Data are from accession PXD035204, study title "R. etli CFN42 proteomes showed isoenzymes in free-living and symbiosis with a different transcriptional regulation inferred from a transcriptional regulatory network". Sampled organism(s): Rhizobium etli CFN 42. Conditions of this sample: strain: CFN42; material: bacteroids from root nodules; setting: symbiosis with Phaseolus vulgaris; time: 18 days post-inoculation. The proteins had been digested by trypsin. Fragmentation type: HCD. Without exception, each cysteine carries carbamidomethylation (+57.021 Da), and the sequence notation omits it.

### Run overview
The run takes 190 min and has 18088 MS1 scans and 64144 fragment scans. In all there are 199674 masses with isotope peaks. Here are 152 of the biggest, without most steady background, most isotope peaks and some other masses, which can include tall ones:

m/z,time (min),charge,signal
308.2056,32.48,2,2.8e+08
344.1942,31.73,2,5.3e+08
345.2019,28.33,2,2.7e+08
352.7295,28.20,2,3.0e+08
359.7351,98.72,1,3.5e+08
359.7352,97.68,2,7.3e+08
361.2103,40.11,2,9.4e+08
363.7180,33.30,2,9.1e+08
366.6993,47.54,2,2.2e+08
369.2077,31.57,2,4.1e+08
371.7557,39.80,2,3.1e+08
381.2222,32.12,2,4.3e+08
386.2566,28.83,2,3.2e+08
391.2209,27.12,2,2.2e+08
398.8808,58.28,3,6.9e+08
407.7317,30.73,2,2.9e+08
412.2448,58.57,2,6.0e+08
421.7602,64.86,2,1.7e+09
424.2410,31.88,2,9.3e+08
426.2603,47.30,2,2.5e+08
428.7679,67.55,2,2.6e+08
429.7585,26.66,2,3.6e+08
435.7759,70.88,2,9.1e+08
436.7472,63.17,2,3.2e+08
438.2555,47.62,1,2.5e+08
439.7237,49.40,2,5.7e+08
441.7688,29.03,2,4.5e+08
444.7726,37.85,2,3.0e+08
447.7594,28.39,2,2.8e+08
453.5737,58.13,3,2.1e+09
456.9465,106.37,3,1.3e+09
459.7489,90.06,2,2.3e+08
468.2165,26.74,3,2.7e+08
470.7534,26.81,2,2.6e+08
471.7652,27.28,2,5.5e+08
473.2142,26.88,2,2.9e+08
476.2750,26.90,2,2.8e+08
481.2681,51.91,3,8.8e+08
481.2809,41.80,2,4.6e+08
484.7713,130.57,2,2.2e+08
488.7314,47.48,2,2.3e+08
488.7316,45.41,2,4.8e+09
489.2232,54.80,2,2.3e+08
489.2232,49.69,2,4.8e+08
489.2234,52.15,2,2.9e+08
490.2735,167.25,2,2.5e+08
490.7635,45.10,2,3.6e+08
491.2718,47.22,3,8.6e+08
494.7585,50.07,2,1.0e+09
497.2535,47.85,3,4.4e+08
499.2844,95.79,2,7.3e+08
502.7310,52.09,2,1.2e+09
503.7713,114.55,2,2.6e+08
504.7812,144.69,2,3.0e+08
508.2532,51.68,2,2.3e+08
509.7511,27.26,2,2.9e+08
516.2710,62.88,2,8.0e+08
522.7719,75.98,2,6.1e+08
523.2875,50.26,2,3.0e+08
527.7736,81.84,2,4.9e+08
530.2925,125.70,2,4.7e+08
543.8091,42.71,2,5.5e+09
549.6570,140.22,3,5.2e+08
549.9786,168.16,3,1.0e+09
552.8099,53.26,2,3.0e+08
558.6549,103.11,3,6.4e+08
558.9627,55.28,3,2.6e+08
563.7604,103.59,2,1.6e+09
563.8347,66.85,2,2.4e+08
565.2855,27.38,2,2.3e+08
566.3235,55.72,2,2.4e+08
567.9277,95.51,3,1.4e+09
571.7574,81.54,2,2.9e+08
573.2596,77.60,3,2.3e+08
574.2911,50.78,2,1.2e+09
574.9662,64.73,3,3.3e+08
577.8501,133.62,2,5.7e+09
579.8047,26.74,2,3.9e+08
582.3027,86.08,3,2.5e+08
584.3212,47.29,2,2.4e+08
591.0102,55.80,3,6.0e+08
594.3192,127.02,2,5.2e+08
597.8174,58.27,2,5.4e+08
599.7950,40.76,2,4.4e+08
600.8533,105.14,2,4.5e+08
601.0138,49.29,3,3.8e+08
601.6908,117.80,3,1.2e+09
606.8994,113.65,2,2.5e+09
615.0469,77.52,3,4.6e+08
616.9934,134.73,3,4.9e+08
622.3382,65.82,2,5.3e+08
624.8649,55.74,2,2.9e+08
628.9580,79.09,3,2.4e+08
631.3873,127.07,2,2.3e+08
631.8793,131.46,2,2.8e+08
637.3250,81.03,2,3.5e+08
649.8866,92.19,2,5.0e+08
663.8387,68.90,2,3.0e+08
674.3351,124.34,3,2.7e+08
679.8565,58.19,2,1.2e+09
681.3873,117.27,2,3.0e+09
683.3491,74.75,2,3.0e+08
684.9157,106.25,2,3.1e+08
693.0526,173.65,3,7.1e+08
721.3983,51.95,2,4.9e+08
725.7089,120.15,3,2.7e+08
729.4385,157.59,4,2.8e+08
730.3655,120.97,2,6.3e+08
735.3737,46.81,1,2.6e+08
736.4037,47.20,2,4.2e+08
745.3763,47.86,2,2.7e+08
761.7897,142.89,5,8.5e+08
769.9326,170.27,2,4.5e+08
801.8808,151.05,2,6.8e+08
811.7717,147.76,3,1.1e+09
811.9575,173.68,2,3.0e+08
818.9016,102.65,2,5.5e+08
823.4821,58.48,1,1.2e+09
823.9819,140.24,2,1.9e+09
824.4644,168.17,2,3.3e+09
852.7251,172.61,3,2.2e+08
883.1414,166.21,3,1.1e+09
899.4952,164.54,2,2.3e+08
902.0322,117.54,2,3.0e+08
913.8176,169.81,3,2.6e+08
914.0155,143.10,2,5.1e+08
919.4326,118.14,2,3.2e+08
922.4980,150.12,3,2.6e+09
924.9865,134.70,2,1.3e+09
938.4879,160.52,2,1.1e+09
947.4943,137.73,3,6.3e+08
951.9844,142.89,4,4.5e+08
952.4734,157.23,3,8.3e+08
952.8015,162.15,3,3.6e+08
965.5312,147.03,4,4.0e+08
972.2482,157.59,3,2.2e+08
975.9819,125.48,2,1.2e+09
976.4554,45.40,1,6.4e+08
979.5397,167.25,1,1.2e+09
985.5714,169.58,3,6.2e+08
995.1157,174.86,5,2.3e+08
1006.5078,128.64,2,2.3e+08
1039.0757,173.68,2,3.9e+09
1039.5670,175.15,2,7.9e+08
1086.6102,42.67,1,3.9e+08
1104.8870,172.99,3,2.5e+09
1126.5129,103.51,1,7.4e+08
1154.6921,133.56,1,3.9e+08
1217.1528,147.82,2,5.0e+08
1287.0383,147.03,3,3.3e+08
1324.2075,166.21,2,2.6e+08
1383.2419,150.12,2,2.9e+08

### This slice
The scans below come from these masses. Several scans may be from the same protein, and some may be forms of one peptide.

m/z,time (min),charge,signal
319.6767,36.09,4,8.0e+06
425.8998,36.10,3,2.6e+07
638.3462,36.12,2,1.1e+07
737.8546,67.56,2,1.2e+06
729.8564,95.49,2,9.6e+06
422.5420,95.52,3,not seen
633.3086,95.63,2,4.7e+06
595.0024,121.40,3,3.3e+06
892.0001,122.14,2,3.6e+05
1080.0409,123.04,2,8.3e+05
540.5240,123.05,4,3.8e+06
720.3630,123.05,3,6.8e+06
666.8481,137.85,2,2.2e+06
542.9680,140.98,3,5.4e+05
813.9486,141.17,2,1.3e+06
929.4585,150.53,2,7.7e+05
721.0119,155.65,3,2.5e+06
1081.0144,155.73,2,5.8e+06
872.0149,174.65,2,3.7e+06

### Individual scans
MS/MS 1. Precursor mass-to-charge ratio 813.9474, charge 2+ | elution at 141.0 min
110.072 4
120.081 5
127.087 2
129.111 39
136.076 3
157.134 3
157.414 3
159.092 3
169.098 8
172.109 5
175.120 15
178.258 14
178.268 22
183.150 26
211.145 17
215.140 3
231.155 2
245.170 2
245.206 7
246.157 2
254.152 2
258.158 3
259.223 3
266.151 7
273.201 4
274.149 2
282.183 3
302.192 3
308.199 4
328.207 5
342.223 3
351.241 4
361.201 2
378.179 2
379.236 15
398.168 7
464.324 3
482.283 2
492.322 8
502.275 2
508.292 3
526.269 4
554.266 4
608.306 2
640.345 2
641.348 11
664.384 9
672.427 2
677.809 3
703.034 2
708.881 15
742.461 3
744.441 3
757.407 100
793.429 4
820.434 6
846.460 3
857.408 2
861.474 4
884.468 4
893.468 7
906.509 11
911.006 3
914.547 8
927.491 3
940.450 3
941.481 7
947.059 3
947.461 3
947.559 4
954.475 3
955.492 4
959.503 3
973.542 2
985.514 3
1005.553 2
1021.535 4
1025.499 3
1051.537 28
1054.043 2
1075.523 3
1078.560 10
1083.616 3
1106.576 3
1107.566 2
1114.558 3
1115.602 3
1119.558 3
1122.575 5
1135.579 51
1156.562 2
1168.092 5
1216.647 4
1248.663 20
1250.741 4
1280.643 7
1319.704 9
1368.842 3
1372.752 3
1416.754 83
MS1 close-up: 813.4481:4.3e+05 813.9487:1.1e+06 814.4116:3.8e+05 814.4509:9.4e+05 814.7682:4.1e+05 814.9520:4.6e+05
Labelled peaks:
  175.120 y1 +R
  246.157 y2 +A
  508.292 y4 +YV
  664.384 y6 +GV
  793.429 y7 +E
  906.509 y8 +L
  1021.535 y9 +D
  1078.560 y10 +G
  1135.579 y11 +G
  1248.663 y12 +I
  1319.704 y13 +A
  1416.754 y14 +P
  708.881 y14++
  757.407 y15++ +P
  211.145 b2 +LP
  308.199 b3 +P
  379.236 b4 +A
  492.322 b5 +I
  183.150 a2
  351.241 a4
  464.324 a5
  169.098 internal PA
  266.151 internal PPA
  282.183 internal PAI
  136.076 immonium Y
Proposed peptide: LPPAIGGDLEGVYVAR - 99%
Source protein: Probable ferredoxin reductase protein (RHE_CH01347, Q2KAI5)

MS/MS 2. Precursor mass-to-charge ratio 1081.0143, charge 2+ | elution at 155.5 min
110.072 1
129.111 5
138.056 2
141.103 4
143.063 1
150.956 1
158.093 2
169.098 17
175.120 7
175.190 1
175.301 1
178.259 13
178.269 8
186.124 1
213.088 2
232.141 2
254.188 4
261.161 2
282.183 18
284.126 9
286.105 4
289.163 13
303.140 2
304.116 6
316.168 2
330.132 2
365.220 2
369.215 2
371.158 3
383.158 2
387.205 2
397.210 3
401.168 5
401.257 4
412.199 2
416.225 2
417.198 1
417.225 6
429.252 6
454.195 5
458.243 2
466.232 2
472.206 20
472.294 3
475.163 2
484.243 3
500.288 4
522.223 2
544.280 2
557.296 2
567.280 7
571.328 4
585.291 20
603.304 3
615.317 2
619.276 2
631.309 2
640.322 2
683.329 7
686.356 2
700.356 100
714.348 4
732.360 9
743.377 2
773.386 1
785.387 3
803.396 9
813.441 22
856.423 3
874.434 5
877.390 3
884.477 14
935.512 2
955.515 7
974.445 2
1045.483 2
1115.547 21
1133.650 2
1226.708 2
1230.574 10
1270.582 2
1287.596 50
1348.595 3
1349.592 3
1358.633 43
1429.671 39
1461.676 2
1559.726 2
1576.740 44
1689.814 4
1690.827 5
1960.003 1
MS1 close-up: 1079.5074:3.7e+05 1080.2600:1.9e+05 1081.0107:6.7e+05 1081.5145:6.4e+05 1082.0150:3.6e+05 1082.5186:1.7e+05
Labelled peaks:
  175.120 y1 +R
  232.141 y2 +G
  289.163 y3 +G
  417.225 y4 +Q
  603.304 y5 +W
  700.356 y6 +P
  813.441 y7 +L
  884.477 y8 +A
  955.515 y9 +A
  1115.547 y10 +C
  1230.574 y11 +D
  1287.596 y12 +G
  1358.633 y13 +A
  1429.671 y14 +A
  1576.740 y15 +F
  1689.814 y16 +I
  304.116 b3 +TSD
  401.168 b4 +P
  472.206 b5 +A
  585.291 b6 +I
  732.360 b7 +F
  803.396 b8 +A
  874.434 b9 +A
  1348.595 b14
  1461.676 b15 +L
  158.093 y1-NH3
  683.329 y6-NH3
  1559.726 y15-NH3
  286.105 b3-H2O
  383.158 b4-H2O
  454.195 b5-H2O
  567.280 b6-H2O
  714.348 b7-H2O
  785.387 b8-H2O
  856.423 b9-H2O
  557.296 a6
  141.103 internal PA-CO
  169.098 internal PA
  213.088 internal DP
  261.161 internal IF
  282.183 internal PAI
  284.126 internal DPA
  371.158 internal SDPA
  397.210 internal DPAI
  412.199 internal PWQ
  429.252 internal PAIF
  500.288 internal PAIFA
  571.328 internal PAIFAA
  1349.592 b14 13C
  1690.827 y16 13C
Proposed peptide: TSDPAIFAAGDCAALPWQGGR - 99%
Source protein: Probable ferredoxin reductase protein (RHE_CH01347, Q2KAI5)

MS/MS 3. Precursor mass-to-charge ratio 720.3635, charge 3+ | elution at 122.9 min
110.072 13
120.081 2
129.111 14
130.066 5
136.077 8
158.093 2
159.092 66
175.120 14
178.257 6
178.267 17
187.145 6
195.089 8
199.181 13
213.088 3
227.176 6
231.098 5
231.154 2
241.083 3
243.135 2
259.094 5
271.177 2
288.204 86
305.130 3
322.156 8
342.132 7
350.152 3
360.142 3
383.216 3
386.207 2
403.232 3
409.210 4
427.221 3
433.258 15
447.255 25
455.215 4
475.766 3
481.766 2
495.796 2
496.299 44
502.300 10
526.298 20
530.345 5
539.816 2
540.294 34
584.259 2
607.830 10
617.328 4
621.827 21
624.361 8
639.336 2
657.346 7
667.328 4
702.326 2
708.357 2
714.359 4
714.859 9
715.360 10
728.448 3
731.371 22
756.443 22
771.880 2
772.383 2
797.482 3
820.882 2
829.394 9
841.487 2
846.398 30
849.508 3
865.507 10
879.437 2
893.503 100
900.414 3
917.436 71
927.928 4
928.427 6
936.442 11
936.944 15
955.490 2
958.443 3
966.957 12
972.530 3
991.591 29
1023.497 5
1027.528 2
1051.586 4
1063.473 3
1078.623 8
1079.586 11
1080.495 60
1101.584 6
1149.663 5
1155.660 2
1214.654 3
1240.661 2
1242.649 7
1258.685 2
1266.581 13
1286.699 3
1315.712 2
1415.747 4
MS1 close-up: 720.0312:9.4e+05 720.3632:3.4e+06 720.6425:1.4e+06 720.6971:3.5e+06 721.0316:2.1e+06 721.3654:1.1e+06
Labelled peaks:
  175.120 y1 +R
  288.204 y2 +L
  403.232 y3 +D
  502.300 y4 +V
  617.328 y5 +D
  731.371 y6 +N
  846.398 y7 +D
  917.436 y8 +A
  1080.495 y9 +Y
  1266.581 y10 +W
  702.326 y11++ +H
  966.957 y15++
  1023.497 y16++ +L
  227.176 b2 +LL
  530.345 b4 +FR
  756.443 b6 +PE
  893.503 b7 +H
  447.255 b7++
  1079.586 b8 +W
  540.294 b8++
  1242.649 b9 +Y
  621.827 b9++
  657.346 b10++ +A
  714.859 b11++ +D
  771.880 b12++ +N
  829.394 b13++ +D
  936.442 b15++ +VD
  158.093 y1-NH3
  271.177 y2-NH3
  386.207 y3-NH3
  900.414 y8-NH3
  1063.473 y9-NH3
  958.443 y15-NH3++
  820.882 b13-NH3++
  927.928 b15-NH3++
  199.181 a2
  728.448 a6
  865.507 a7
  1051.586 a8
  1214.654 a9
  714.359 p-H2O+++
  322.156 internal WY-CO
  350.152 internal WY
  110.072 immonium H
  120.081 immonium F
  136.077 immonium Y
  159.092 immonium W
  715.360 b11++ 13C
  772.383 b12++ 13C
  928.427 b15-NH3++ 13C
  936.944 b15++ 13C
Proposed peptide: LLFRPEHWYADNDVDLR - 99%
Source protein: Probable ferredoxin reductase protein (RHE_CH01347, Q2KAI5)

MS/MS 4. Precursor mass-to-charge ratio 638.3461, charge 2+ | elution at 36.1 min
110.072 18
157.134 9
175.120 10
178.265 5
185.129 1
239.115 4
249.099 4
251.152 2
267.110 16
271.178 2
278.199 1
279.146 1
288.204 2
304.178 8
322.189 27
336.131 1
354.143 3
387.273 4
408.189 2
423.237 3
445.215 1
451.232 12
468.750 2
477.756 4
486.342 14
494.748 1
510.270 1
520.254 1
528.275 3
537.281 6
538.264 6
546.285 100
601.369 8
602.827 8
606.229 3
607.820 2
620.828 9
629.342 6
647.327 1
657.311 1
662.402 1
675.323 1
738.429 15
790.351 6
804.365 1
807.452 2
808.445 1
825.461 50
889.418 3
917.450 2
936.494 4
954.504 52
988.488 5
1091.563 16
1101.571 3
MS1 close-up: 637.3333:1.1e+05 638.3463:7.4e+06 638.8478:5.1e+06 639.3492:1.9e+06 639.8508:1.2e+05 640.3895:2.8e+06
Labelled peaks:
  175.120 y1 +R
  288.204 y2 +I
  387.273 y3 +V
  486.342 y4 +V
  601.369 y5 +D
  738.429 y6 +H
  825.461 y7 +S
  954.504 y8 +E
  477.756 y8++
  1091.563 y9 +H
  546.285 y9++
  602.827 y10++ +I
  185.129 b2 +AI
  322.189 b3 +H
  451.232 b4 +E
  538.264 b5 +S
  675.323 b6 +H
  790.351 b7 +D
  889.418 b8 +V
  445.215 b8++
  988.488 b9 +V
  494.748 b9++
  1101.571 b10 +I
  271.178 y2-NH3
  807.452 y7-H2O
  936.494 y8-H2O
  468.750 y8-H2O++
  537.281 y9-H2O++
  304.178 b3-H2O
  520.254 b5-H2O
  657.311 b6-H2O
  157.134 a2
  423.237 a4
  510.270 a5
  647.327 a6
  629.342 p-H2O++
  239.115 internal HE-CO
  249.099 internal HE-H2O
  251.152 internal IH
  267.110 internal HE
  336.131 internal HES-H2O
  354.143 internal HES
  110.072 immonium H
Proposed peptide: AIHESHDVVIR - 99%
Source protein: Probable ferredoxin reductase protein (RHE_CH01347, Q2KAI5)

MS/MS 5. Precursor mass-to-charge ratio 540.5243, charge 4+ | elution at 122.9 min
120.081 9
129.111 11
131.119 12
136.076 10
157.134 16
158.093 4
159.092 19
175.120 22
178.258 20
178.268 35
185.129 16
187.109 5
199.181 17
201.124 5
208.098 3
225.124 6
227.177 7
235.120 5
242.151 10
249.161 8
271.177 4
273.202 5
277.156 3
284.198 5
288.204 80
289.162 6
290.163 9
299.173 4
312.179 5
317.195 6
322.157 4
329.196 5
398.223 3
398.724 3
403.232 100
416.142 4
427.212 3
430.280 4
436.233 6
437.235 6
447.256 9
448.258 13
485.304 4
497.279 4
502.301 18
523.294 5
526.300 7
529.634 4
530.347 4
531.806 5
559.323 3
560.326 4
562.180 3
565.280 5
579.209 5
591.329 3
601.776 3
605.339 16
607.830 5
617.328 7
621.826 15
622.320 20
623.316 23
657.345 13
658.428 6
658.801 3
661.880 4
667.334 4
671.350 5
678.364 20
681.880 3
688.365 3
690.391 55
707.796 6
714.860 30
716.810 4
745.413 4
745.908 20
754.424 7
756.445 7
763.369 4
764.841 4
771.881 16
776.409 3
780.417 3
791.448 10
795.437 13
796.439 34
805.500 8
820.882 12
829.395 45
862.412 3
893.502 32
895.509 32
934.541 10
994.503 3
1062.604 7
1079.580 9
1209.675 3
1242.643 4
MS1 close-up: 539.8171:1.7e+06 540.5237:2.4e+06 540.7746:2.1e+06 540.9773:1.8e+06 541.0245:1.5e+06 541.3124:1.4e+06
The same neutral mass as scan 3, in a different charge state and at about the same time. Shared peaks include scan 3's b11++, b12++, b13++, y1, y2, y3, y4 and y5.
Labelled peaks:
  175.120 y1 +R
  288.204 y2 +L
  403.232 y3 +D
  502.301 y4 +V
  617.328 y5 +D
  227.177 b2 +LL
  530.347 b4 +FR
  756.445 b6 +PE
  893.502 b7 +H
  447.256 b7++
  1079.580 b8 +W
  1242.643 b9 +Y
  621.826 b9++
  657.345 b10++ +A
  714.860 b11++ +D
  771.881 b12++ +N
  829.395 b13++ +D
  158.093 y1-NH3
  271.177 y2-NH3
  763.369 b12-NH3++
  820.882 b13-NH3++
  199.181 a2
  416.142 internal ADND
  120.081 immonium F
  136.076 immonium Y
  159.092 immonium W
Proposed peptide: LLFRPEHWYADNDVDLR - 99%
Source protein: Probable ferredoxin reductase protein (RHE_CH01347, Q2KAI5)

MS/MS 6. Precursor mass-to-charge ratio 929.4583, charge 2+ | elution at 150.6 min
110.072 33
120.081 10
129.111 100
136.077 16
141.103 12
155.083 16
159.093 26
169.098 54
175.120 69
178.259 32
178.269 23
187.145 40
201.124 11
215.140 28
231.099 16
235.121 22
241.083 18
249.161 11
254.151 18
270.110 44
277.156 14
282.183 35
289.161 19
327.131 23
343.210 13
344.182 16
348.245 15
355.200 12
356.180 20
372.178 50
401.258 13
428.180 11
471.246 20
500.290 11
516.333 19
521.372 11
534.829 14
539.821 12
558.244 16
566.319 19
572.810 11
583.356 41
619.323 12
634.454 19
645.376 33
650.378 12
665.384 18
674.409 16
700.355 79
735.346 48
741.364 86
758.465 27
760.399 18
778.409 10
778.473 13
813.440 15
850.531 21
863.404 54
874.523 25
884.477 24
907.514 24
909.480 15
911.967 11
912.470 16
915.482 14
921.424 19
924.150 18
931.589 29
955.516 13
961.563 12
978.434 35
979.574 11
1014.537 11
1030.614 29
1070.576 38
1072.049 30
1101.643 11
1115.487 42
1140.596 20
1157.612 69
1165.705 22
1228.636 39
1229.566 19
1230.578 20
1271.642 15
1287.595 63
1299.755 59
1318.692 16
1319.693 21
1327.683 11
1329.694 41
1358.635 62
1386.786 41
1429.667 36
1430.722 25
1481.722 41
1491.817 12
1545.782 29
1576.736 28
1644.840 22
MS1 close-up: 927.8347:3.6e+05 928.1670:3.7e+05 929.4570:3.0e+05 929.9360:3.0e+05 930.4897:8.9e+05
Compared with scan 2, this peptide measures about 303.11 Da lighter. Recurring here: that scan's y7, y8, y9, y11, y12, y13, y14 and y15. Shifted by that mass: that scan's b5 to 169.098 (b2 here), b6 to 282.183 (b3 here), b8 to 500.290 (b5 here).
Labelled peaks:
  175.120 y1 +R
  289.161 y3 +GG
  700.355 y6 +PWQ
  813.440 y7 +L
  884.477 y8 +A
  955.516 y9 +A
  1230.578 y11 +DC
  1287.595 y12 +G
  1358.635 y13 +A
  1429.667 y14 +A
  1576.736 y15 +F
  169.098 b2 +PA
  282.183 b3 +I
  500.290 b5 +FA
  141.103 a2
  120.081 immonium F
  159.093 immonium W
Proposed peptide: PAIFAAGDCAALPWQGGR - 99%
Source protein: Probable ferredoxin reductase protein (RHE_CH01347, Q2KAI5)

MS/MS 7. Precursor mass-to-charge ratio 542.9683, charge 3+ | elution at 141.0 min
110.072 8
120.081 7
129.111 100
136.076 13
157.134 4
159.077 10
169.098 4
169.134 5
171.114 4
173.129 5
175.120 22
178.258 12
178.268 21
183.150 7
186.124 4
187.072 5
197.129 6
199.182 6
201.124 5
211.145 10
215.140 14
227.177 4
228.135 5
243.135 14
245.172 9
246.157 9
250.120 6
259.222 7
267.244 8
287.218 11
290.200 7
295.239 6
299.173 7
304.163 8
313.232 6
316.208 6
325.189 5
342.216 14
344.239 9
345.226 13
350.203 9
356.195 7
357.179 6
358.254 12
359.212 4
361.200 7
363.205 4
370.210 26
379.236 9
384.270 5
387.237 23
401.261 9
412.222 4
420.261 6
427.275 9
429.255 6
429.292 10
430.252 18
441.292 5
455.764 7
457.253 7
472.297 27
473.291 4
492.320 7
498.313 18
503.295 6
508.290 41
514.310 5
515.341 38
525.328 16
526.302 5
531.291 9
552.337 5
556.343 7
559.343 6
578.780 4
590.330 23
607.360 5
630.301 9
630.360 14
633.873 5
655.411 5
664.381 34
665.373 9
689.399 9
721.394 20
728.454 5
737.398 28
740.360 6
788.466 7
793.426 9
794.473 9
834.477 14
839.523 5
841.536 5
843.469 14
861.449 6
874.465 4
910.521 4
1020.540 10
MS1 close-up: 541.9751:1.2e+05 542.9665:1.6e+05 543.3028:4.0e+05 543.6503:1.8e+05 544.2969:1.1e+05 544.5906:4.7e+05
The same neutral mass as scan 1, in a different charge state and at about the same time. Shared peaks include scan 1's b2, b4, b5, y1, y2, y4, y6 and y7.
Labelled peaks:
  175.120 y1 +R
  246.157 y2 +A
  345.226 y3 +V
  508.290 y4 +Y
  607.360 y5 +V
  664.381 y6 +G
  793.426 y7 +E
  211.145 b2 +LP
  379.236 b4 +PA
  492.320 b5 +I
  721.394 b8 +GGD
  834.477 b9 +L
  1020.540 b11 +EG
  590.330 y5-NH3
  183.150 a2
  228.135 internal IGG
  299.173 internal AIGG
  136.076 immonium Y
Proposed peptide: LPPAIGGDLEGVYVAR - 99%
Source protein: Probable ferredoxin reductase protein (RHE_CH01347, Q2KAI5)

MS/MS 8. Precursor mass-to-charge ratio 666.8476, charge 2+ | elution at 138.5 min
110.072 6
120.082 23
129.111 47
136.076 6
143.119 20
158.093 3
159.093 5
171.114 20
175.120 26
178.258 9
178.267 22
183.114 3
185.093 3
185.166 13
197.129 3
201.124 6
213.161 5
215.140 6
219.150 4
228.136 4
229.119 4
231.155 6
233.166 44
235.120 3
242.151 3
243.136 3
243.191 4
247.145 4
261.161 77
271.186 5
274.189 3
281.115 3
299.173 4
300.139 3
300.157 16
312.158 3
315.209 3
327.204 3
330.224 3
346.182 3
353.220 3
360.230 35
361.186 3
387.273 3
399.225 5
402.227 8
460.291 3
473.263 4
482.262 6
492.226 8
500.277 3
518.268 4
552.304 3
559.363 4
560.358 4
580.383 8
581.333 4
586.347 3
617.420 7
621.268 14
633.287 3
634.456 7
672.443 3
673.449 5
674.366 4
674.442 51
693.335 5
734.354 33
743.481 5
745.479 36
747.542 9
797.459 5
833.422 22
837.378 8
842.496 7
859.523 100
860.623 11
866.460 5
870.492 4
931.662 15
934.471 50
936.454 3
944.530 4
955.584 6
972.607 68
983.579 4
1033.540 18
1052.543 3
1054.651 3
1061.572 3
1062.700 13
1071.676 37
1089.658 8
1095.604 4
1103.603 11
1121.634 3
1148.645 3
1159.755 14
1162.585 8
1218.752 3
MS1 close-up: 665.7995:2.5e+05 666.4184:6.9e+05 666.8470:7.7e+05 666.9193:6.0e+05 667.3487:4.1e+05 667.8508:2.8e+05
Labelled peaks:
  175.120 y1 +R
  361.186 y3 +AD
  492.226 y4 +M
  621.268 y5 +E
  734.354 y6 +I
  833.422 y7 +V
  934.471 y8 +T
  1033.540 y9 +V
  1162.585 y10 +E
  171.114 b2 +GL
  300.157 b3 +E
  399.225 b4 +V
  500.277 b5 +T
  158.093 y1-NH3
  482.262 b5-H2O
  581.333 b6-H2O
  143.119 a2
Proposed peptide: GLEVTVIEMADR - 99%
Source protein: Probable ferredoxin reductase protein (RHE_CH01347, Q2KAI5)

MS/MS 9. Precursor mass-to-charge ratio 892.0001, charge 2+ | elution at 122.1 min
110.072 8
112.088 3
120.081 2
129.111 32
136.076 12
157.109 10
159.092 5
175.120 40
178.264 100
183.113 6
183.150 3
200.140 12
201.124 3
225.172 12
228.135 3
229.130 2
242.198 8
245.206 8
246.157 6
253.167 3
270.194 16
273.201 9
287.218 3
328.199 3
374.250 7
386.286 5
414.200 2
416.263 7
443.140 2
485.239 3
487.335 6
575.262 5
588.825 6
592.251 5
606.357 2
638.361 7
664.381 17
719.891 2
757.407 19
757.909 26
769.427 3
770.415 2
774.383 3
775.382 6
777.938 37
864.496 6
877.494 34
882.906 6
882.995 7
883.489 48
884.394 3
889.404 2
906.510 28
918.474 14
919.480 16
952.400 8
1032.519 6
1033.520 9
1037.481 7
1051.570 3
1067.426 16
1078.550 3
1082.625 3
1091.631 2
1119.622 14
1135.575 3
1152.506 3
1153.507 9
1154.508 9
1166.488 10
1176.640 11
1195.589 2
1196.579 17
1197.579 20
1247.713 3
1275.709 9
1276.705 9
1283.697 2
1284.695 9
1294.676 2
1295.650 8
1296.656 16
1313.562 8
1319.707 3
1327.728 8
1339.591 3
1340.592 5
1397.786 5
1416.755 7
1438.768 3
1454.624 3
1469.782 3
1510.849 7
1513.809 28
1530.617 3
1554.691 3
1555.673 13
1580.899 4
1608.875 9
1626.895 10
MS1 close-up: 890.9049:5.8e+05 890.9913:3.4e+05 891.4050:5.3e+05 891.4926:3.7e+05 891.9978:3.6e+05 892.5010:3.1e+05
Compared with scan 7, the neutral mass is about 156.10 Da heavier. Recurring here: that scan's y1, y2 and y6. Shifted by that mass: that scan's b8 to 877.494 (b9 here), b11 to 1176.640 (b12 here).
Labelled peaks:
  175.120 y1 +R
  246.157 y2 +A
  664.381 y6
  906.510 y8 +LE
  1078.550 y10 +GD
  1135.575 y11 +G
  1319.707 y13 +AI
  1416.755 y14 +P
  1513.809 y15 +P
  757.407 y15++
  1626.895 y16 +L
  270.194 b2 +RL
  877.494 b9
  1119.622 b11 +LE
  1176.640 b12 +G
  588.825 b12++
  1275.709 b13 +V
  638.361 b13++
  1438.768 b14 +Y
  719.891 b14++
  769.427 b15++ +V
  1608.875 b16 +A
  157.109 y1-H2O
  229.130 y2-NH3
  328.199 y3-NH3
  253.167 b2-NH3
  242.198 a2
  1091.631 a11
  1247.713 a13
  882.995 p-H2O++
  883.489 p-NH3++
  228.135 internal IGG
  112.088 immonium R-NH3
  136.076 immonium Y
  757.909 y15++ 13C
  1276.705 b13 13C
Proposed peptide: RLPPAIGGDLEGVYVAR - 99%
Source protein: Probable ferredoxin reductase protein (RHE_CH01347, Q2KAI5)

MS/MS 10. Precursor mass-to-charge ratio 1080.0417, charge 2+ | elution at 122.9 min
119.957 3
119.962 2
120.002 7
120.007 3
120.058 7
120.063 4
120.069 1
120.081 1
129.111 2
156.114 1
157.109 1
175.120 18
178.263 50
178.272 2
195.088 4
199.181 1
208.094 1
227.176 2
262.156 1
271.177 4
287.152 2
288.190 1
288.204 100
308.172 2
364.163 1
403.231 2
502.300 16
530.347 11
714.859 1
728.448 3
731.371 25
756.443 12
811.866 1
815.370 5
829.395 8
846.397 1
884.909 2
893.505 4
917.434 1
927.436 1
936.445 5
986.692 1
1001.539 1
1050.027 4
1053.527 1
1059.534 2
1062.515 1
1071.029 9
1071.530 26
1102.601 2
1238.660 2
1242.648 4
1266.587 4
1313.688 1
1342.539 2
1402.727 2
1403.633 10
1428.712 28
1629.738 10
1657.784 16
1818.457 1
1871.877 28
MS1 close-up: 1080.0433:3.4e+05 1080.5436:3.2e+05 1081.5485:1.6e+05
The same neutral mass as scan 3, at another charge and at about the same time. The peaks in common include that scan's y1, y2, y3, y4, y6, y7, y8 and y10.
Labelled peaks:
  175.120 y1 +R
  288.204 y2 +L
  403.231 y3 +D
  502.300 y4 +V
  731.371 y6 +ND
  846.397 y7 +D
  917.434 y8 +A
  1266.587 y10 +WY
  1403.633 y11 +H
  1629.738 y13 +PE
  815.370 y13++
  227.176 b2 +LL
  530.347 b4 +FR
  756.443 b6 +PE
  893.505 b7 +H
  1242.648 b9 +WY
  1313.688 b10 +A
  1428.712 b11 +D
  714.859 b11++
  1657.784 b13 +ND
  829.395 b13++
  1871.877 b15 +VD
  936.445 b15++
  157.109 y1-H2O
  271.177 y2-NH3
  884.909 y14-NH3++
  927.436 b15-H2O++
  199.181 a2
  728.448 a6
  1071.029 p-H2O++
  1071.530 p-NH3++
  364.163 internal PEH
  120.081 immonium F
Proposed peptide: LLFRPEHWYADNDVDLR - 99%
Source protein: Probable ferredoxin reductase protein (RHE_CH01347, Q2KAI5)

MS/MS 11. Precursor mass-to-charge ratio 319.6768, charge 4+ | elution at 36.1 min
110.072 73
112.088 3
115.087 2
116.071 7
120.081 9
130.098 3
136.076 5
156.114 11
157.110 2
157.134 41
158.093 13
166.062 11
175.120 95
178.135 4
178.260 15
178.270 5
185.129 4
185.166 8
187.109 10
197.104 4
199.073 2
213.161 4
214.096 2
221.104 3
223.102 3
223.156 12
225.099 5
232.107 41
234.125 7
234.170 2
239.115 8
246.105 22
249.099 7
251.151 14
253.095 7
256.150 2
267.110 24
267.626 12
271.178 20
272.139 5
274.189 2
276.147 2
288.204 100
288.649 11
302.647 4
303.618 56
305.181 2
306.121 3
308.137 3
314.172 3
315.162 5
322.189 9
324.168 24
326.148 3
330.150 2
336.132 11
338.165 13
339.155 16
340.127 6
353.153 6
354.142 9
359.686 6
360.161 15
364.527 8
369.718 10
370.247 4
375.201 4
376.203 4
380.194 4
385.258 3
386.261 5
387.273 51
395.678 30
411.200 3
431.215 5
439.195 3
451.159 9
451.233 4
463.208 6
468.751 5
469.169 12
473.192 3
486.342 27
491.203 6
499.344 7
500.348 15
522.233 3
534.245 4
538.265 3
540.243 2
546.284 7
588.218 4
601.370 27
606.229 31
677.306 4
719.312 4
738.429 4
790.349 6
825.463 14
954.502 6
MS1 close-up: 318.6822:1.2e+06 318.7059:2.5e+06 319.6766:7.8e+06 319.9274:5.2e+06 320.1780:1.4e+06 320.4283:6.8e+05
The same neutral mass as scan 4, in a different charge state and at about the same time. The peaks in common include that scan's y2, y3, y4, y5, y6, y7, y8 and y9++.
Labelled peaks:
  175.120 y1 +R
  288.204 y2 +I
  387.273 y3 +V
  486.342 y4 +V
  601.370 y5 +D
  738.429 y6 +H
  369.718 y6++
  825.463 y7 +S
  954.502 y8 +E
  546.284 y9++ +H
  364.527 y9+++
  185.129 b2 +AI
  322.189 b3 +H
  451.233 b4 +E
  538.265 b5 +S
  338.165 b6++ +H
  790.349 b7 +D
  395.678 b7++
  157.110 y1-H2O
  158.093 y1-NH3
  271.178 y2-NH3
  370.247 y3-NH3
  468.751 y8-H2O++
  157.134 a2
  185.166 internal VI-CO
  197.104 internal SH-CO
  213.161 internal VI
  223.156 internal IH-CO
  225.099 internal SH
  239.115 internal HE-CO
  249.099 internal HE-H2O
  251.151 internal IH
  253.095 internal HD
  267.110 internal HE
  314.172 internal DVV
  336.132 internal HES-H2O
  340.127 internal SHD
  354.142 internal HES
  380.194 internal IHE
  439.195 internal SHDV
  469.169 internal ESHD
  491.203 internal HESH
  110.072 immonium H
  112.088 immonium R-NH3
Proposed peptide: AIHESHDVVIR - 99%
Source protein: Probable ferredoxin reductase protein (RHE_CH01347, Q2KAI5)

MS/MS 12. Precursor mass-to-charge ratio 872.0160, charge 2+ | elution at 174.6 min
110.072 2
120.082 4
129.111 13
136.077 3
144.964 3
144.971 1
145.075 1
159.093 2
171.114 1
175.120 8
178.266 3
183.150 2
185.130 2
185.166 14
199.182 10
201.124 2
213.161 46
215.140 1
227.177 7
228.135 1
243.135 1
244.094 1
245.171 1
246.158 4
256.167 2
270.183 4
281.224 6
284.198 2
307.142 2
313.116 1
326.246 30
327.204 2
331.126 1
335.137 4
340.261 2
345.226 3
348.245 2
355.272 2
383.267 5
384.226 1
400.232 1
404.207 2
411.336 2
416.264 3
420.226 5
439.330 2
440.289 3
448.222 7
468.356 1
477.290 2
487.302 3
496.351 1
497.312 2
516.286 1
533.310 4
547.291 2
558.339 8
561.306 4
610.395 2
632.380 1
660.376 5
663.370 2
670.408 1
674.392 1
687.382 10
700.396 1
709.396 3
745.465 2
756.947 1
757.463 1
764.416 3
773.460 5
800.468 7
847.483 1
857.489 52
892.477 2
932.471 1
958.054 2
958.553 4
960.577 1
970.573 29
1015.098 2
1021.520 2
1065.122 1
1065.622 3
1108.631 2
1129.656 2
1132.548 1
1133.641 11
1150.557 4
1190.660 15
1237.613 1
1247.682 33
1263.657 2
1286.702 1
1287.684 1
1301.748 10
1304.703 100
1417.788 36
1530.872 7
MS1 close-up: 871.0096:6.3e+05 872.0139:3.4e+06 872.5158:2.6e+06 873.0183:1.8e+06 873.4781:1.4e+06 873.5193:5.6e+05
Labelled peaks:
  175.120 y1 +R
  246.158 y2 +A
  345.226 y3 +V
  416.264 y4 +A
  487.302 y5 +A
  558.339 y6 +A
  687.382 y7 +E
  800.468 y8 +L
  857.489 y9 +G
  970.573 y10 +I
  1133.641 y11 +Y
  1190.660 y12 +G
  1247.682 y13 +G
  1304.703 y14 +G
  1417.788 y15 +I
  709.396 y15++
  1530.872 y16 +I
  213.161 b2 +VL
  326.246 b3 +I
  439.330 b4 +I
  496.351 b5 +G
  610.395 b7 +GG
  773.460 b8 +Y
  1286.702 y14-H2O
  1287.684 y14-NH3
  700.396 y15-H2O++
  185.166 a2
  411.336 a4
  468.356 a5
  745.465 a8
  171.114 internal IG
  199.182 internal LI-CO
  215.140 internal LE-CO
  227.177 internal LI
  228.135 internal IGG
  243.135 internal LE
  284.198 internal IIG
  335.137 internal GGGY
  340.261 internal LII
  136.077 immonium Y
Proposed peptide: VLIIGGGYIGLEAAAVAR - 99%
Source protein: Probable ferredoxin reductase protein (RHE_CH01347, Q2KAI5)

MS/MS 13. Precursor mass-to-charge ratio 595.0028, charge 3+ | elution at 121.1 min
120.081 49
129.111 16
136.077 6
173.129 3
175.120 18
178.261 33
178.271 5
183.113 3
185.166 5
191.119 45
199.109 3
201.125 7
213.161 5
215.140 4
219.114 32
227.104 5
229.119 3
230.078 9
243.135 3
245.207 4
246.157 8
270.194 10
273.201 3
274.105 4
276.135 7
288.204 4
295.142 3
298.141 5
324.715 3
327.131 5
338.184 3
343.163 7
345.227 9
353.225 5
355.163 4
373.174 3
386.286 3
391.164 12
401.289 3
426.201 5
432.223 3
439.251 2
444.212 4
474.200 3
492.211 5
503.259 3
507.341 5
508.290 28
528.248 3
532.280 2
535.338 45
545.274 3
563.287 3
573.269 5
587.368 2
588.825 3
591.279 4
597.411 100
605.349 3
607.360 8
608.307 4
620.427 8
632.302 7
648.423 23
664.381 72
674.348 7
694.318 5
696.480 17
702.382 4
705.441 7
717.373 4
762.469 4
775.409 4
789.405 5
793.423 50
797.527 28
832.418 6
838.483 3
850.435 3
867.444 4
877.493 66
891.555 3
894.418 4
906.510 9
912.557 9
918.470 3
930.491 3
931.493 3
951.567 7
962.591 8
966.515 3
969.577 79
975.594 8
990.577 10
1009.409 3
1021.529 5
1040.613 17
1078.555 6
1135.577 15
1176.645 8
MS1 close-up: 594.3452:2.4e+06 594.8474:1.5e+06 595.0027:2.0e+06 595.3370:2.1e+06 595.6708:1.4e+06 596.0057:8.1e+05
The same neutral mass as scan 9, at another charge. Recurring here: that scan's b12, b12++, y1, y2, y6, y8, y10 and y11.
Labelled peaks:
  175.120 y1 +R
  246.157 y2 +A
  345.227 y3 +V
  508.290 y4 +Y
  607.360 y5 +V
  664.381 y6 +G
  793.423 y7 +E
  906.510 y8 +L
  1021.529 y9 +D
  1078.555 y10 +G
  1135.577 y11 +G
  270.194 b2 +RL
  535.338 b5 +PPA
  648.423 b6 +I
  324.715 b6++
  705.441 b7 +G
  353.225 b7++
  762.469 b8 +G
  877.493 b9 +D
  439.251 b9++
  990.577 b10 +L
  1176.645 b12 +EG
  588.825 b12++
  775.409 y7-H2O
  507.341 a5
  620.427 a6
  230.078 internal GGD
  343.163 internal IGGD
  136.077 immonium Y
Proposed peptide: RLPPAIGGDLEGVYVAR - 99%
Source protein: Probable ferredoxin reductase protein (RHE_CH01347, Q2KAI5)
Likely co-fragmented peptide: FAGDTVPVIIR (2+, m/z 594.34): b2 219.114, b3 276.135, y2 288.204, b4 391.164, y3 401.289, b5 492.211, b6 591.279, y5 597.411, y6 696.480, y7 797.527, y8 912.557, y9 969.577, y10 1040.613

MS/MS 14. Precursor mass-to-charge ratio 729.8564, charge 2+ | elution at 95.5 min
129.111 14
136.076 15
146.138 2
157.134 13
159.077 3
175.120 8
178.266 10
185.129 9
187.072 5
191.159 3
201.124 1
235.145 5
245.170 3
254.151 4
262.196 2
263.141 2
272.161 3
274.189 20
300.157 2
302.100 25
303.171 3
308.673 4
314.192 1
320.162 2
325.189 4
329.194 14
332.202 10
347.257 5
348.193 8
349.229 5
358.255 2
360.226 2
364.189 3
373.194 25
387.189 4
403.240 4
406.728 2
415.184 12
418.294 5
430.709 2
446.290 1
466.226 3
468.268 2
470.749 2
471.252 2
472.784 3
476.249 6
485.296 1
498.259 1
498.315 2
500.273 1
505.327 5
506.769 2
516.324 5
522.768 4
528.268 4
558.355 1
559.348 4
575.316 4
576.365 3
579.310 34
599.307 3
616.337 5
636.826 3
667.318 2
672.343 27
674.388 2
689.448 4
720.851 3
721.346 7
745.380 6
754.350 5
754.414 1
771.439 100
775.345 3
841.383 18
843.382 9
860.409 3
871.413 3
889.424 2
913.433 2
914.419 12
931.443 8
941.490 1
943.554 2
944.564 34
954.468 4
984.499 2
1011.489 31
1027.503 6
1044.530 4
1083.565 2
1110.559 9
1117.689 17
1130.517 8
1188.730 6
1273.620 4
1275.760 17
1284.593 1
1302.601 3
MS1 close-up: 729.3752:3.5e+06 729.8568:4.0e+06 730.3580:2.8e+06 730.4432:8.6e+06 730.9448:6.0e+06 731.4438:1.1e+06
Labelled peaks:
  175.120 y1 +R
  329.194 y3 +PG
  485.296 y4 +R
  616.337 y5 +M
  745.380 y6 +E
  373.194 y6++
  860.409 y7 +D
  430.709 y7++
  931.443 y8 +A
  466.226 y8++
  1044.530 y9 +L
  522.768 y9++
  579.310 y10++ +L
  636.826 y11++ +D
  672.343 y12++ +A
  187.072 b2 +DA
  302.100 b3 +D
  415.184 b4 +L
  528.268 b5 +L
  599.307 b6 +A
  843.382 b8 +DE
  1130.517 b10 +MR
  1284.593 b12 +PG
  468.268 y4-NH3
  364.189 y6-H2O++
  913.433 y8-H2O
  914.419 y8-NH3
  1027.503 y9-NH3
  159.077 a2
  387.189 a4
  500.273 a5
  720.851 p-H2O++
  721.346 p-NH3++
  300.157 internal ADL
Proposed peptide: DADLLADEMRPGR - 99%
Source protein: Probable ferredoxin reductase protein (RHE_CH01347, Q2KAI5)
Likely co-fragmented peptide: ALYVGISSYNSQR (2+, m/z 729.37): b2 185.129, b3 348.193, y5 667.318, y6 754.350, y7 841.383, y8 954.468, y9 1011.489, y10 1110.559, y11 1273.620

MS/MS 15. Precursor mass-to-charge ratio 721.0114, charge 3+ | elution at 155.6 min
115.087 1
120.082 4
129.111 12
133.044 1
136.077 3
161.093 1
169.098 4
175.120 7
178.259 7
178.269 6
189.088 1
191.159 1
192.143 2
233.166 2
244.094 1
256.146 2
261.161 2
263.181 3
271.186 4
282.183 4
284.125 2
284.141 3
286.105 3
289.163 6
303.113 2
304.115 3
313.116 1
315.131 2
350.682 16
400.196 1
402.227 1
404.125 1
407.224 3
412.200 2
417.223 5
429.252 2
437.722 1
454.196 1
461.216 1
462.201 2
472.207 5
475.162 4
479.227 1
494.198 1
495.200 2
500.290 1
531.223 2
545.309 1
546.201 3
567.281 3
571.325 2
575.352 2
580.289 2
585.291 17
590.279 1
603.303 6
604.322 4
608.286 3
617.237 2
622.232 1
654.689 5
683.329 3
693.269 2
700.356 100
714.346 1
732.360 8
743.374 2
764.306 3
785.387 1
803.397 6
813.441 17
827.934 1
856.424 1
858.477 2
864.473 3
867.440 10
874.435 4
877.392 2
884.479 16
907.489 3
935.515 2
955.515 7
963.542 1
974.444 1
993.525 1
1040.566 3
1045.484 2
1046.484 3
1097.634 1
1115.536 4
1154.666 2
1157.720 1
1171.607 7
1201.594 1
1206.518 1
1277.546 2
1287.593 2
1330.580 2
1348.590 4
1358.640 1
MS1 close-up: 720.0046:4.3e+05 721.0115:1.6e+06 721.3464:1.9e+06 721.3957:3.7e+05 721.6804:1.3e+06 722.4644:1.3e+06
The same neutral mass as scan 2, at another charge and at about the same time. Shared peaks include that scan's y4, y5, y6, y7, y8, y9, y12 and y13.
Labelled peaks:
  175.120 y1 +R
  289.163 y3 +GG
  417.223 y4 +Q
  603.303 y5 +W
  700.356 y6 +P
  350.682 y6++
  813.441 y7 +L
  407.224 y7++
  884.479 y8 +A
  955.515 y9 +A
  1287.593 y12 +GDC
  1358.640 y13 +A
  189.088 b2 +TS
  304.115 b3 +D
  472.207 b5 +PA
  585.291 b6 +I
  732.360 b7 +F
  803.397 b8 +A
  874.435 b9 +A
  1046.484 b11 +GD
  1206.518 b12 +C
  1277.546 b13 +A
  1348.590 b14 +A
  400.196 y4-NH3
  683.329 y6-NH3
  286.105 b3-H2O
  454.196 b5-H2O
  567.281 b6-H2O
  714.346 b7-H2O
  785.387 b8-H2O
  856.424 b9-H2O
  1330.580 b14-H2O
  161.093 a2
  169.098 internal PA
  233.166 internal IF-CO
  244.094 internal AGD
  256.146 internal PW-CO
  261.161 internal IF
  282.183 internal PAI
  284.125 internal DPA
  284.141 internal PW
  303.113 internal CAA
  315.131 internal AAGD
  404.125 internal AGDC
  412.200 internal PWQ
  429.252 internal PAIF
  500.290 internal PAIFA
  571.325 internal PAIFAA
  120.082 immonium F
  133.044 immonium C(cam)
Proposed peptide: TSDPAIFAAGDCAALPWQGGR - 99%
Source protein: Probable ferredoxin reductase protein (RHE_CH01347, Q2KAI5)

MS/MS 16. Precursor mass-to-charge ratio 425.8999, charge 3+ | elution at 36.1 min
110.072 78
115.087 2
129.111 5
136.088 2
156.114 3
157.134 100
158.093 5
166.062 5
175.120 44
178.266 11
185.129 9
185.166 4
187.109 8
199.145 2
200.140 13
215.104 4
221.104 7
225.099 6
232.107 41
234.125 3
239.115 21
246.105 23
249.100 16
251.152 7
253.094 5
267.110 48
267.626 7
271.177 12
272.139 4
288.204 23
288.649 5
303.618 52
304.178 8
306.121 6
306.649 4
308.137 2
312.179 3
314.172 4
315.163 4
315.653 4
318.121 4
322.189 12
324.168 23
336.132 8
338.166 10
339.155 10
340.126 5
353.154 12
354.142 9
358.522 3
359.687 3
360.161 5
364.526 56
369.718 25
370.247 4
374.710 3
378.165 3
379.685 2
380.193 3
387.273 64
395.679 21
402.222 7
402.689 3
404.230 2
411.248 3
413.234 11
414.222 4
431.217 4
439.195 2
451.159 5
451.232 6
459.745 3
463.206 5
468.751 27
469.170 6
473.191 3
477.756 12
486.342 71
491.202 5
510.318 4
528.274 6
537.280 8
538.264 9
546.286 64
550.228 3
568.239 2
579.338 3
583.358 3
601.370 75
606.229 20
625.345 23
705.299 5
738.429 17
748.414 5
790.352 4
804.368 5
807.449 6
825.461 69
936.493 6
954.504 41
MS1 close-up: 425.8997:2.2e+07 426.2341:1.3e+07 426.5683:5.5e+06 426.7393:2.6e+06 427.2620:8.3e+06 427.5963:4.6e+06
The same neutral mass as scan 4, at another charge and at about the same time. Shared peaks include scan 4's y3, y4, y5, y6, y7, y8, y8++ and y9++.
Labelled peaks:
  175.120 y1 +R
  288.204 y2 +I
  387.273 y3 +V
  486.342 y4 +V
  601.370 y5 +D
  738.429 y6 +H
  369.718 y6++
  825.461 y7 +S
  413.234 y7++
  954.504 y8 +E
  477.756 y8++
  546.286 y9++ +H
  364.526 y9+++
  402.222 y10+++ +I
  185.129 b2 +AI
  322.189 b3 +H
  451.232 b4 +E
  538.264 b5 +S
  338.166 b6++ +H
  790.352 b7 +D
  395.679 b7++
  158.093 y1-NH3
  271.177 y2-NH3
  370.247 y3-NH3
  583.358 y5-H2O
  807.449 y7-H2O
  404.230 y7-H2O++
  936.493 y8-H2O
  468.751 y8-H2O++
  537.280 y9-H2O++
  304.178 b3-H2O
  157.134 a2
  187.109 internal DV-CO
  199.145 internal VV
  215.104 internal DV
  225.099 internal SH
  239.115 internal HE-CO
  249.100 internal HE-H2O
  251.152 internal IH
  253.094 internal HD
  267.110 internal HE
  314.172 internal DVV
  336.132 internal HES-H2O
  340.126 internal SHD
  354.142 internal HES
  380.193 internal IHE
  439.195 internal SHDV
  469.170 internal ESHD
  491.202 internal HESH
  110.072 immonium H
Proposed peptide: AIHESHDVVIR - 99%
Source protein: Probable ferredoxin reductase protein (RHE_CH01347, Q2KAI5)

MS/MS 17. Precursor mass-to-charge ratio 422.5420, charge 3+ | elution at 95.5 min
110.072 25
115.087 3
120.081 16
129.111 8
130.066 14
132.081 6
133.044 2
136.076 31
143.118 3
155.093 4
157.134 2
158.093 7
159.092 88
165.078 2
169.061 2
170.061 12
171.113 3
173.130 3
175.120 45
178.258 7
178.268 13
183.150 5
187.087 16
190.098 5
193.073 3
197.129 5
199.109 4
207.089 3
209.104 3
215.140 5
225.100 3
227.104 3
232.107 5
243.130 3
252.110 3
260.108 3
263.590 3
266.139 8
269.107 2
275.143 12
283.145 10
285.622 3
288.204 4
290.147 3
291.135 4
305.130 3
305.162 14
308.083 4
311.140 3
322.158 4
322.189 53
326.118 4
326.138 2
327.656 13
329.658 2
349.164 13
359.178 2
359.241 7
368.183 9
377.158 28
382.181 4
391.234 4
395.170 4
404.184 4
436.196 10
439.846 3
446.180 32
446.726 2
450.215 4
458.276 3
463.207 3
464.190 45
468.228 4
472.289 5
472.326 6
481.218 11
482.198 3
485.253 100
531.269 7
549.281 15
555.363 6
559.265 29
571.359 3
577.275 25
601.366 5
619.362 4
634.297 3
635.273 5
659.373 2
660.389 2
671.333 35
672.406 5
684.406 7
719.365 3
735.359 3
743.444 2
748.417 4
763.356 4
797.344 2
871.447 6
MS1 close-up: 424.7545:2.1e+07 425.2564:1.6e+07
Labelled peaks:
  175.120 y1 +R
  322.189 y2 +F
  485.253 y3 +Y
  243.130 y3++
  671.333 y4 +W
  871.447 y6 +SI
  395.170 b4
  482.198 b5 +S
  158.093 y1-NH3
  305.162 y2-NH3
  468.228 y3-NH3
  327.656 y4-NH3++
  531.269 y8-H2O++
  169.061 b2-H2O
  377.158 b4-H2O
  464.190 b5-H2O
  577.275 b6-H2O
  763.356 b7-H2O
  382.181 b7-H2O++
  207.089 internal HS-H2O
  209.104 internal AH
  225.100 internal HS
  283.145 internal YF-CO
  311.140 internal YF
  110.072 immonium H
  120.081 immonium F
  136.076 immonium Y
  159.092 immonium W
Proposed peptide: EGAHSIWYFR - 99%
Source protein: Probable ferredoxin reductase protein (RHE_CH01347, Q2KAI5)

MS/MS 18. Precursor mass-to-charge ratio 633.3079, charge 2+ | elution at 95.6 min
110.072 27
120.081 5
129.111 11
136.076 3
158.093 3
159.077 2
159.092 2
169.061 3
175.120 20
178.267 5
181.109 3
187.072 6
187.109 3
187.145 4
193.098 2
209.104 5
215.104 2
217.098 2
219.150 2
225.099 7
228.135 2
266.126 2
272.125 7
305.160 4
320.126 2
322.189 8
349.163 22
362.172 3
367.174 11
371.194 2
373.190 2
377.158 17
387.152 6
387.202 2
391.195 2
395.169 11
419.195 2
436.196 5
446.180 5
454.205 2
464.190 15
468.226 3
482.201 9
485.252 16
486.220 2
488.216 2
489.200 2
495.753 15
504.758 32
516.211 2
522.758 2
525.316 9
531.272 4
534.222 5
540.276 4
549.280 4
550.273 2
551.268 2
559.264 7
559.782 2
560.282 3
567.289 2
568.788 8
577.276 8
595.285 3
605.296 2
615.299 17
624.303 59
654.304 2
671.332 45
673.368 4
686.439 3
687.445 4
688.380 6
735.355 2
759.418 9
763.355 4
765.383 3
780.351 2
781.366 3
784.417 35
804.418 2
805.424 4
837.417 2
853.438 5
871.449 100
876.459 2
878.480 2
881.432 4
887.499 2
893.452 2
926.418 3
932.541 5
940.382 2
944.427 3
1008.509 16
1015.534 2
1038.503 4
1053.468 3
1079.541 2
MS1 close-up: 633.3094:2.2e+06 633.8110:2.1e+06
The same neutral mass as scan 17, in a different charge state and at about the same time. The peaks in common include scan 17's b4, b5, y1, y2, y3, y4 and y6.
Labelled peaks:
  175.120 y1 +R
  322.189 y2 +F
  485.252 y3 +Y
  671.332 y4 +W
  784.417 y5 +I
  871.449 y6 +S
  1008.509 y7 +H
  504.758 y7++
  1079.541 y8 +A
  540.276 y8++
  568.788 y9++ +G
  187.072 b2 +EG
  395.169 b4 +AH
  482.201 b5 +S
  595.285 b6 +I
  781.366 b7 +W
  944.427 b8 +Y
  158.093 y1-NH3
  305.160 y2-NH3
  468.226 y3-NH3
  654.304 y4-NH3
  853.438 y6-H2O
  495.753 y7-H2O++
  531.272 y8-H2O++
  559.782 y9-H2O++
  169.061 b2-H2O
  377.158 b4-H2O
  464.190 b5-H2O
  577.276 b6-H2O
  763.355 b7-H2O
  926.418 b8-H2O
  159.077 a2
  367.174 a4
  454.205 a5
  567.289 a6
  624.303 p-H2O++
  181.109 internal AH-CO
  209.104 internal AH
  225.099 internal HS
  266.126 internal GAH
  387.202 internal SIW
  110.072 immonium H
  120.081 immonium F
  136.076 immonium Y
  159.092 immonium W
  560.282 y9-H2O++ 13C
Proposed peptide: EGAHSIWYFR - 99%
Source protein: Probable ferredoxin reductase protein (RHE_CH01347, Q2KAI5)

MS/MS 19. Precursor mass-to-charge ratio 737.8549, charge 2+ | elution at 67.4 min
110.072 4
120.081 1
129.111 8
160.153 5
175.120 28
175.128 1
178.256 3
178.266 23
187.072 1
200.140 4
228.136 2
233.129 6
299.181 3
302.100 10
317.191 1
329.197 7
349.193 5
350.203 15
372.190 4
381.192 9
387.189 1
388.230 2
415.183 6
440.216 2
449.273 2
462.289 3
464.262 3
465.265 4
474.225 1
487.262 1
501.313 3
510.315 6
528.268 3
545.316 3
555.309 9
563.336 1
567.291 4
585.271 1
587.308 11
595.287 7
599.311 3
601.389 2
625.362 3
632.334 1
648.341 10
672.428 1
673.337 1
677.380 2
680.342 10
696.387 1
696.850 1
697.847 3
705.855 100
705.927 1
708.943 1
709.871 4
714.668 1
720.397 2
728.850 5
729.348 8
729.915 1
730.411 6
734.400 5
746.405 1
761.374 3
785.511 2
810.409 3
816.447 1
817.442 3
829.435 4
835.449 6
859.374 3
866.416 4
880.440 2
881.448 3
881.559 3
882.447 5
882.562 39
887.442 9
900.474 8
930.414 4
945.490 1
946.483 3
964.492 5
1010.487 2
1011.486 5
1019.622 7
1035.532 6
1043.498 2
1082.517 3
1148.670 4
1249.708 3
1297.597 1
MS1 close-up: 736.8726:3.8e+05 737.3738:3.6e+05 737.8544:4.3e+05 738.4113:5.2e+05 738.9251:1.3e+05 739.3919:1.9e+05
Against scan 14, the neutral mass is about 16.00 Da heavier. Recurring here: that scan's b2, b3, b4, b5, b6, y1 and y3. Shifted by that mass, divided by the ion's charge: that scan's y5 to 632.334, y6 to 761.374, y6++ to 381.192, y8++ to 474.225, y10++ to 587.308.
Labelled peaks:
  175.120 y1 +R
  329.197 y3 +PG
  632.334 y5 +M(+15.99)R
  761.374 y6 +E
  381.192 y6++
  474.225 y8++ +AD
  587.308 y10++ +LL
  680.342 y12++ +AD
  187.072 b2 +DA
  302.100 b3 +D
  415.183 b4 +L
  528.268 b5 +L
  599.311 b6 +A
  349.193 y6-CH4SO++
  372.190 y6-H2O++
  859.374 y7-NH3
  930.414 y8-NH3
  1043.498 y9-NH3
  555.309 y10-CH4SO++
  648.341 y12-CH4SO++
  1082.517 b10-CH4SO
  387.189 a4
  705.855 p-CH4SO++
  728.850 p-H2O++
  729.348 p-NH3++
Proposed peptide: DADLLADEM(+15.99)RPGR - 99%
Source protein: Probable ferredoxin reductase protein (RHE_CH01347, Q2KAI5)

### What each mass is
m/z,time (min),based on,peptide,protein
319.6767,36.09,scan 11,AIHESHDVVIR,Probable ferredoxin reductase protein (Q2KAI5)
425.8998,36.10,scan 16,AIHESHDVVIR,Probable ferredoxin reductase protein (Q2KAI5)
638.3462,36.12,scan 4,AIHESHDVVIR,Probable ferredoxin reductase protein (Q2KAI5)
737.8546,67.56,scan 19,DADLLADEM(+15.99)RPGR,Probable ferredoxin reductase protein (Q2KAI5)
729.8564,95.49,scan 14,DADLLADEMRPGR,Probable ferredoxin reductase protein (Q2KAI5)
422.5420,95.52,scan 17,EGAHSIWYFR,Probable ferredoxin reductase protein (Q2KAI5)
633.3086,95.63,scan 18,EGAHSIWYFR,Probable ferredoxin reductase protein (Q2KAI5)
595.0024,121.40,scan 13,RLPPAIGGDLEGVYVAR,Probable ferredoxin reductase protein (Q2KAI5)
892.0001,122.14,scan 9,RLPPAIGGDLEGVYVAR,Probable ferredoxin reductase protein (Q2KAI5)
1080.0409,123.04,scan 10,LLFRPEHWYADNDVDLR,Probable ferredoxin reductase protein (Q2KAI5)
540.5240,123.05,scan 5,LLFRPEHWYADNDVDLR,Probable ferredoxin reductase protein (Q2KAI5)
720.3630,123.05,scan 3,LLFRPEHWYADNDVDLR,Probable ferredoxin reductase protein (Q2KAI5)
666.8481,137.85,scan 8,GLEVTVIEMADR,Probable ferredoxin reductase protein (Q2KAI5)
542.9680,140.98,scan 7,LPPAIGGDLEGVYVAR,Probable ferredoxin reductase protein (Q2KAI5)
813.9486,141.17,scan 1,LPPAIGGDLEGVYVAR,Probable ferredoxin reductase protein (Q2KAI5)
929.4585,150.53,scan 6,PAIFAAGDCAALPWQGGR,Probable ferredoxin reductase protein (Q2KAI5)
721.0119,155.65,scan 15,TSDPAIFAAGDCAALPWQGGR,Probable ferredoxin reductase protein (Q2KAI5)
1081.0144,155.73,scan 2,TSDPAIFAAGDCAALPWQGGR,Probable ferredoxin reductase protein (Q2KAI5)
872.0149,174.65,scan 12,VLIIGGGYIGLEAAAVAR,Probable ferredoxin reductase protein (Q2KAI5)

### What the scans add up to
- Scans 1, 2, 3, 4, 5, 6, 7, 8, 9, 10, 11, 12, 13, 14, 15, 16, 17, 18 and 19: 10 peptides of Probable ferredoxin reductase protein (RHE_CH01347, Q2KAI5). These scans cover residues 60-76, 114-130, 134-146, 148-165, 168-179, 195-205, 268-288 and 350-359 of its 405 residues.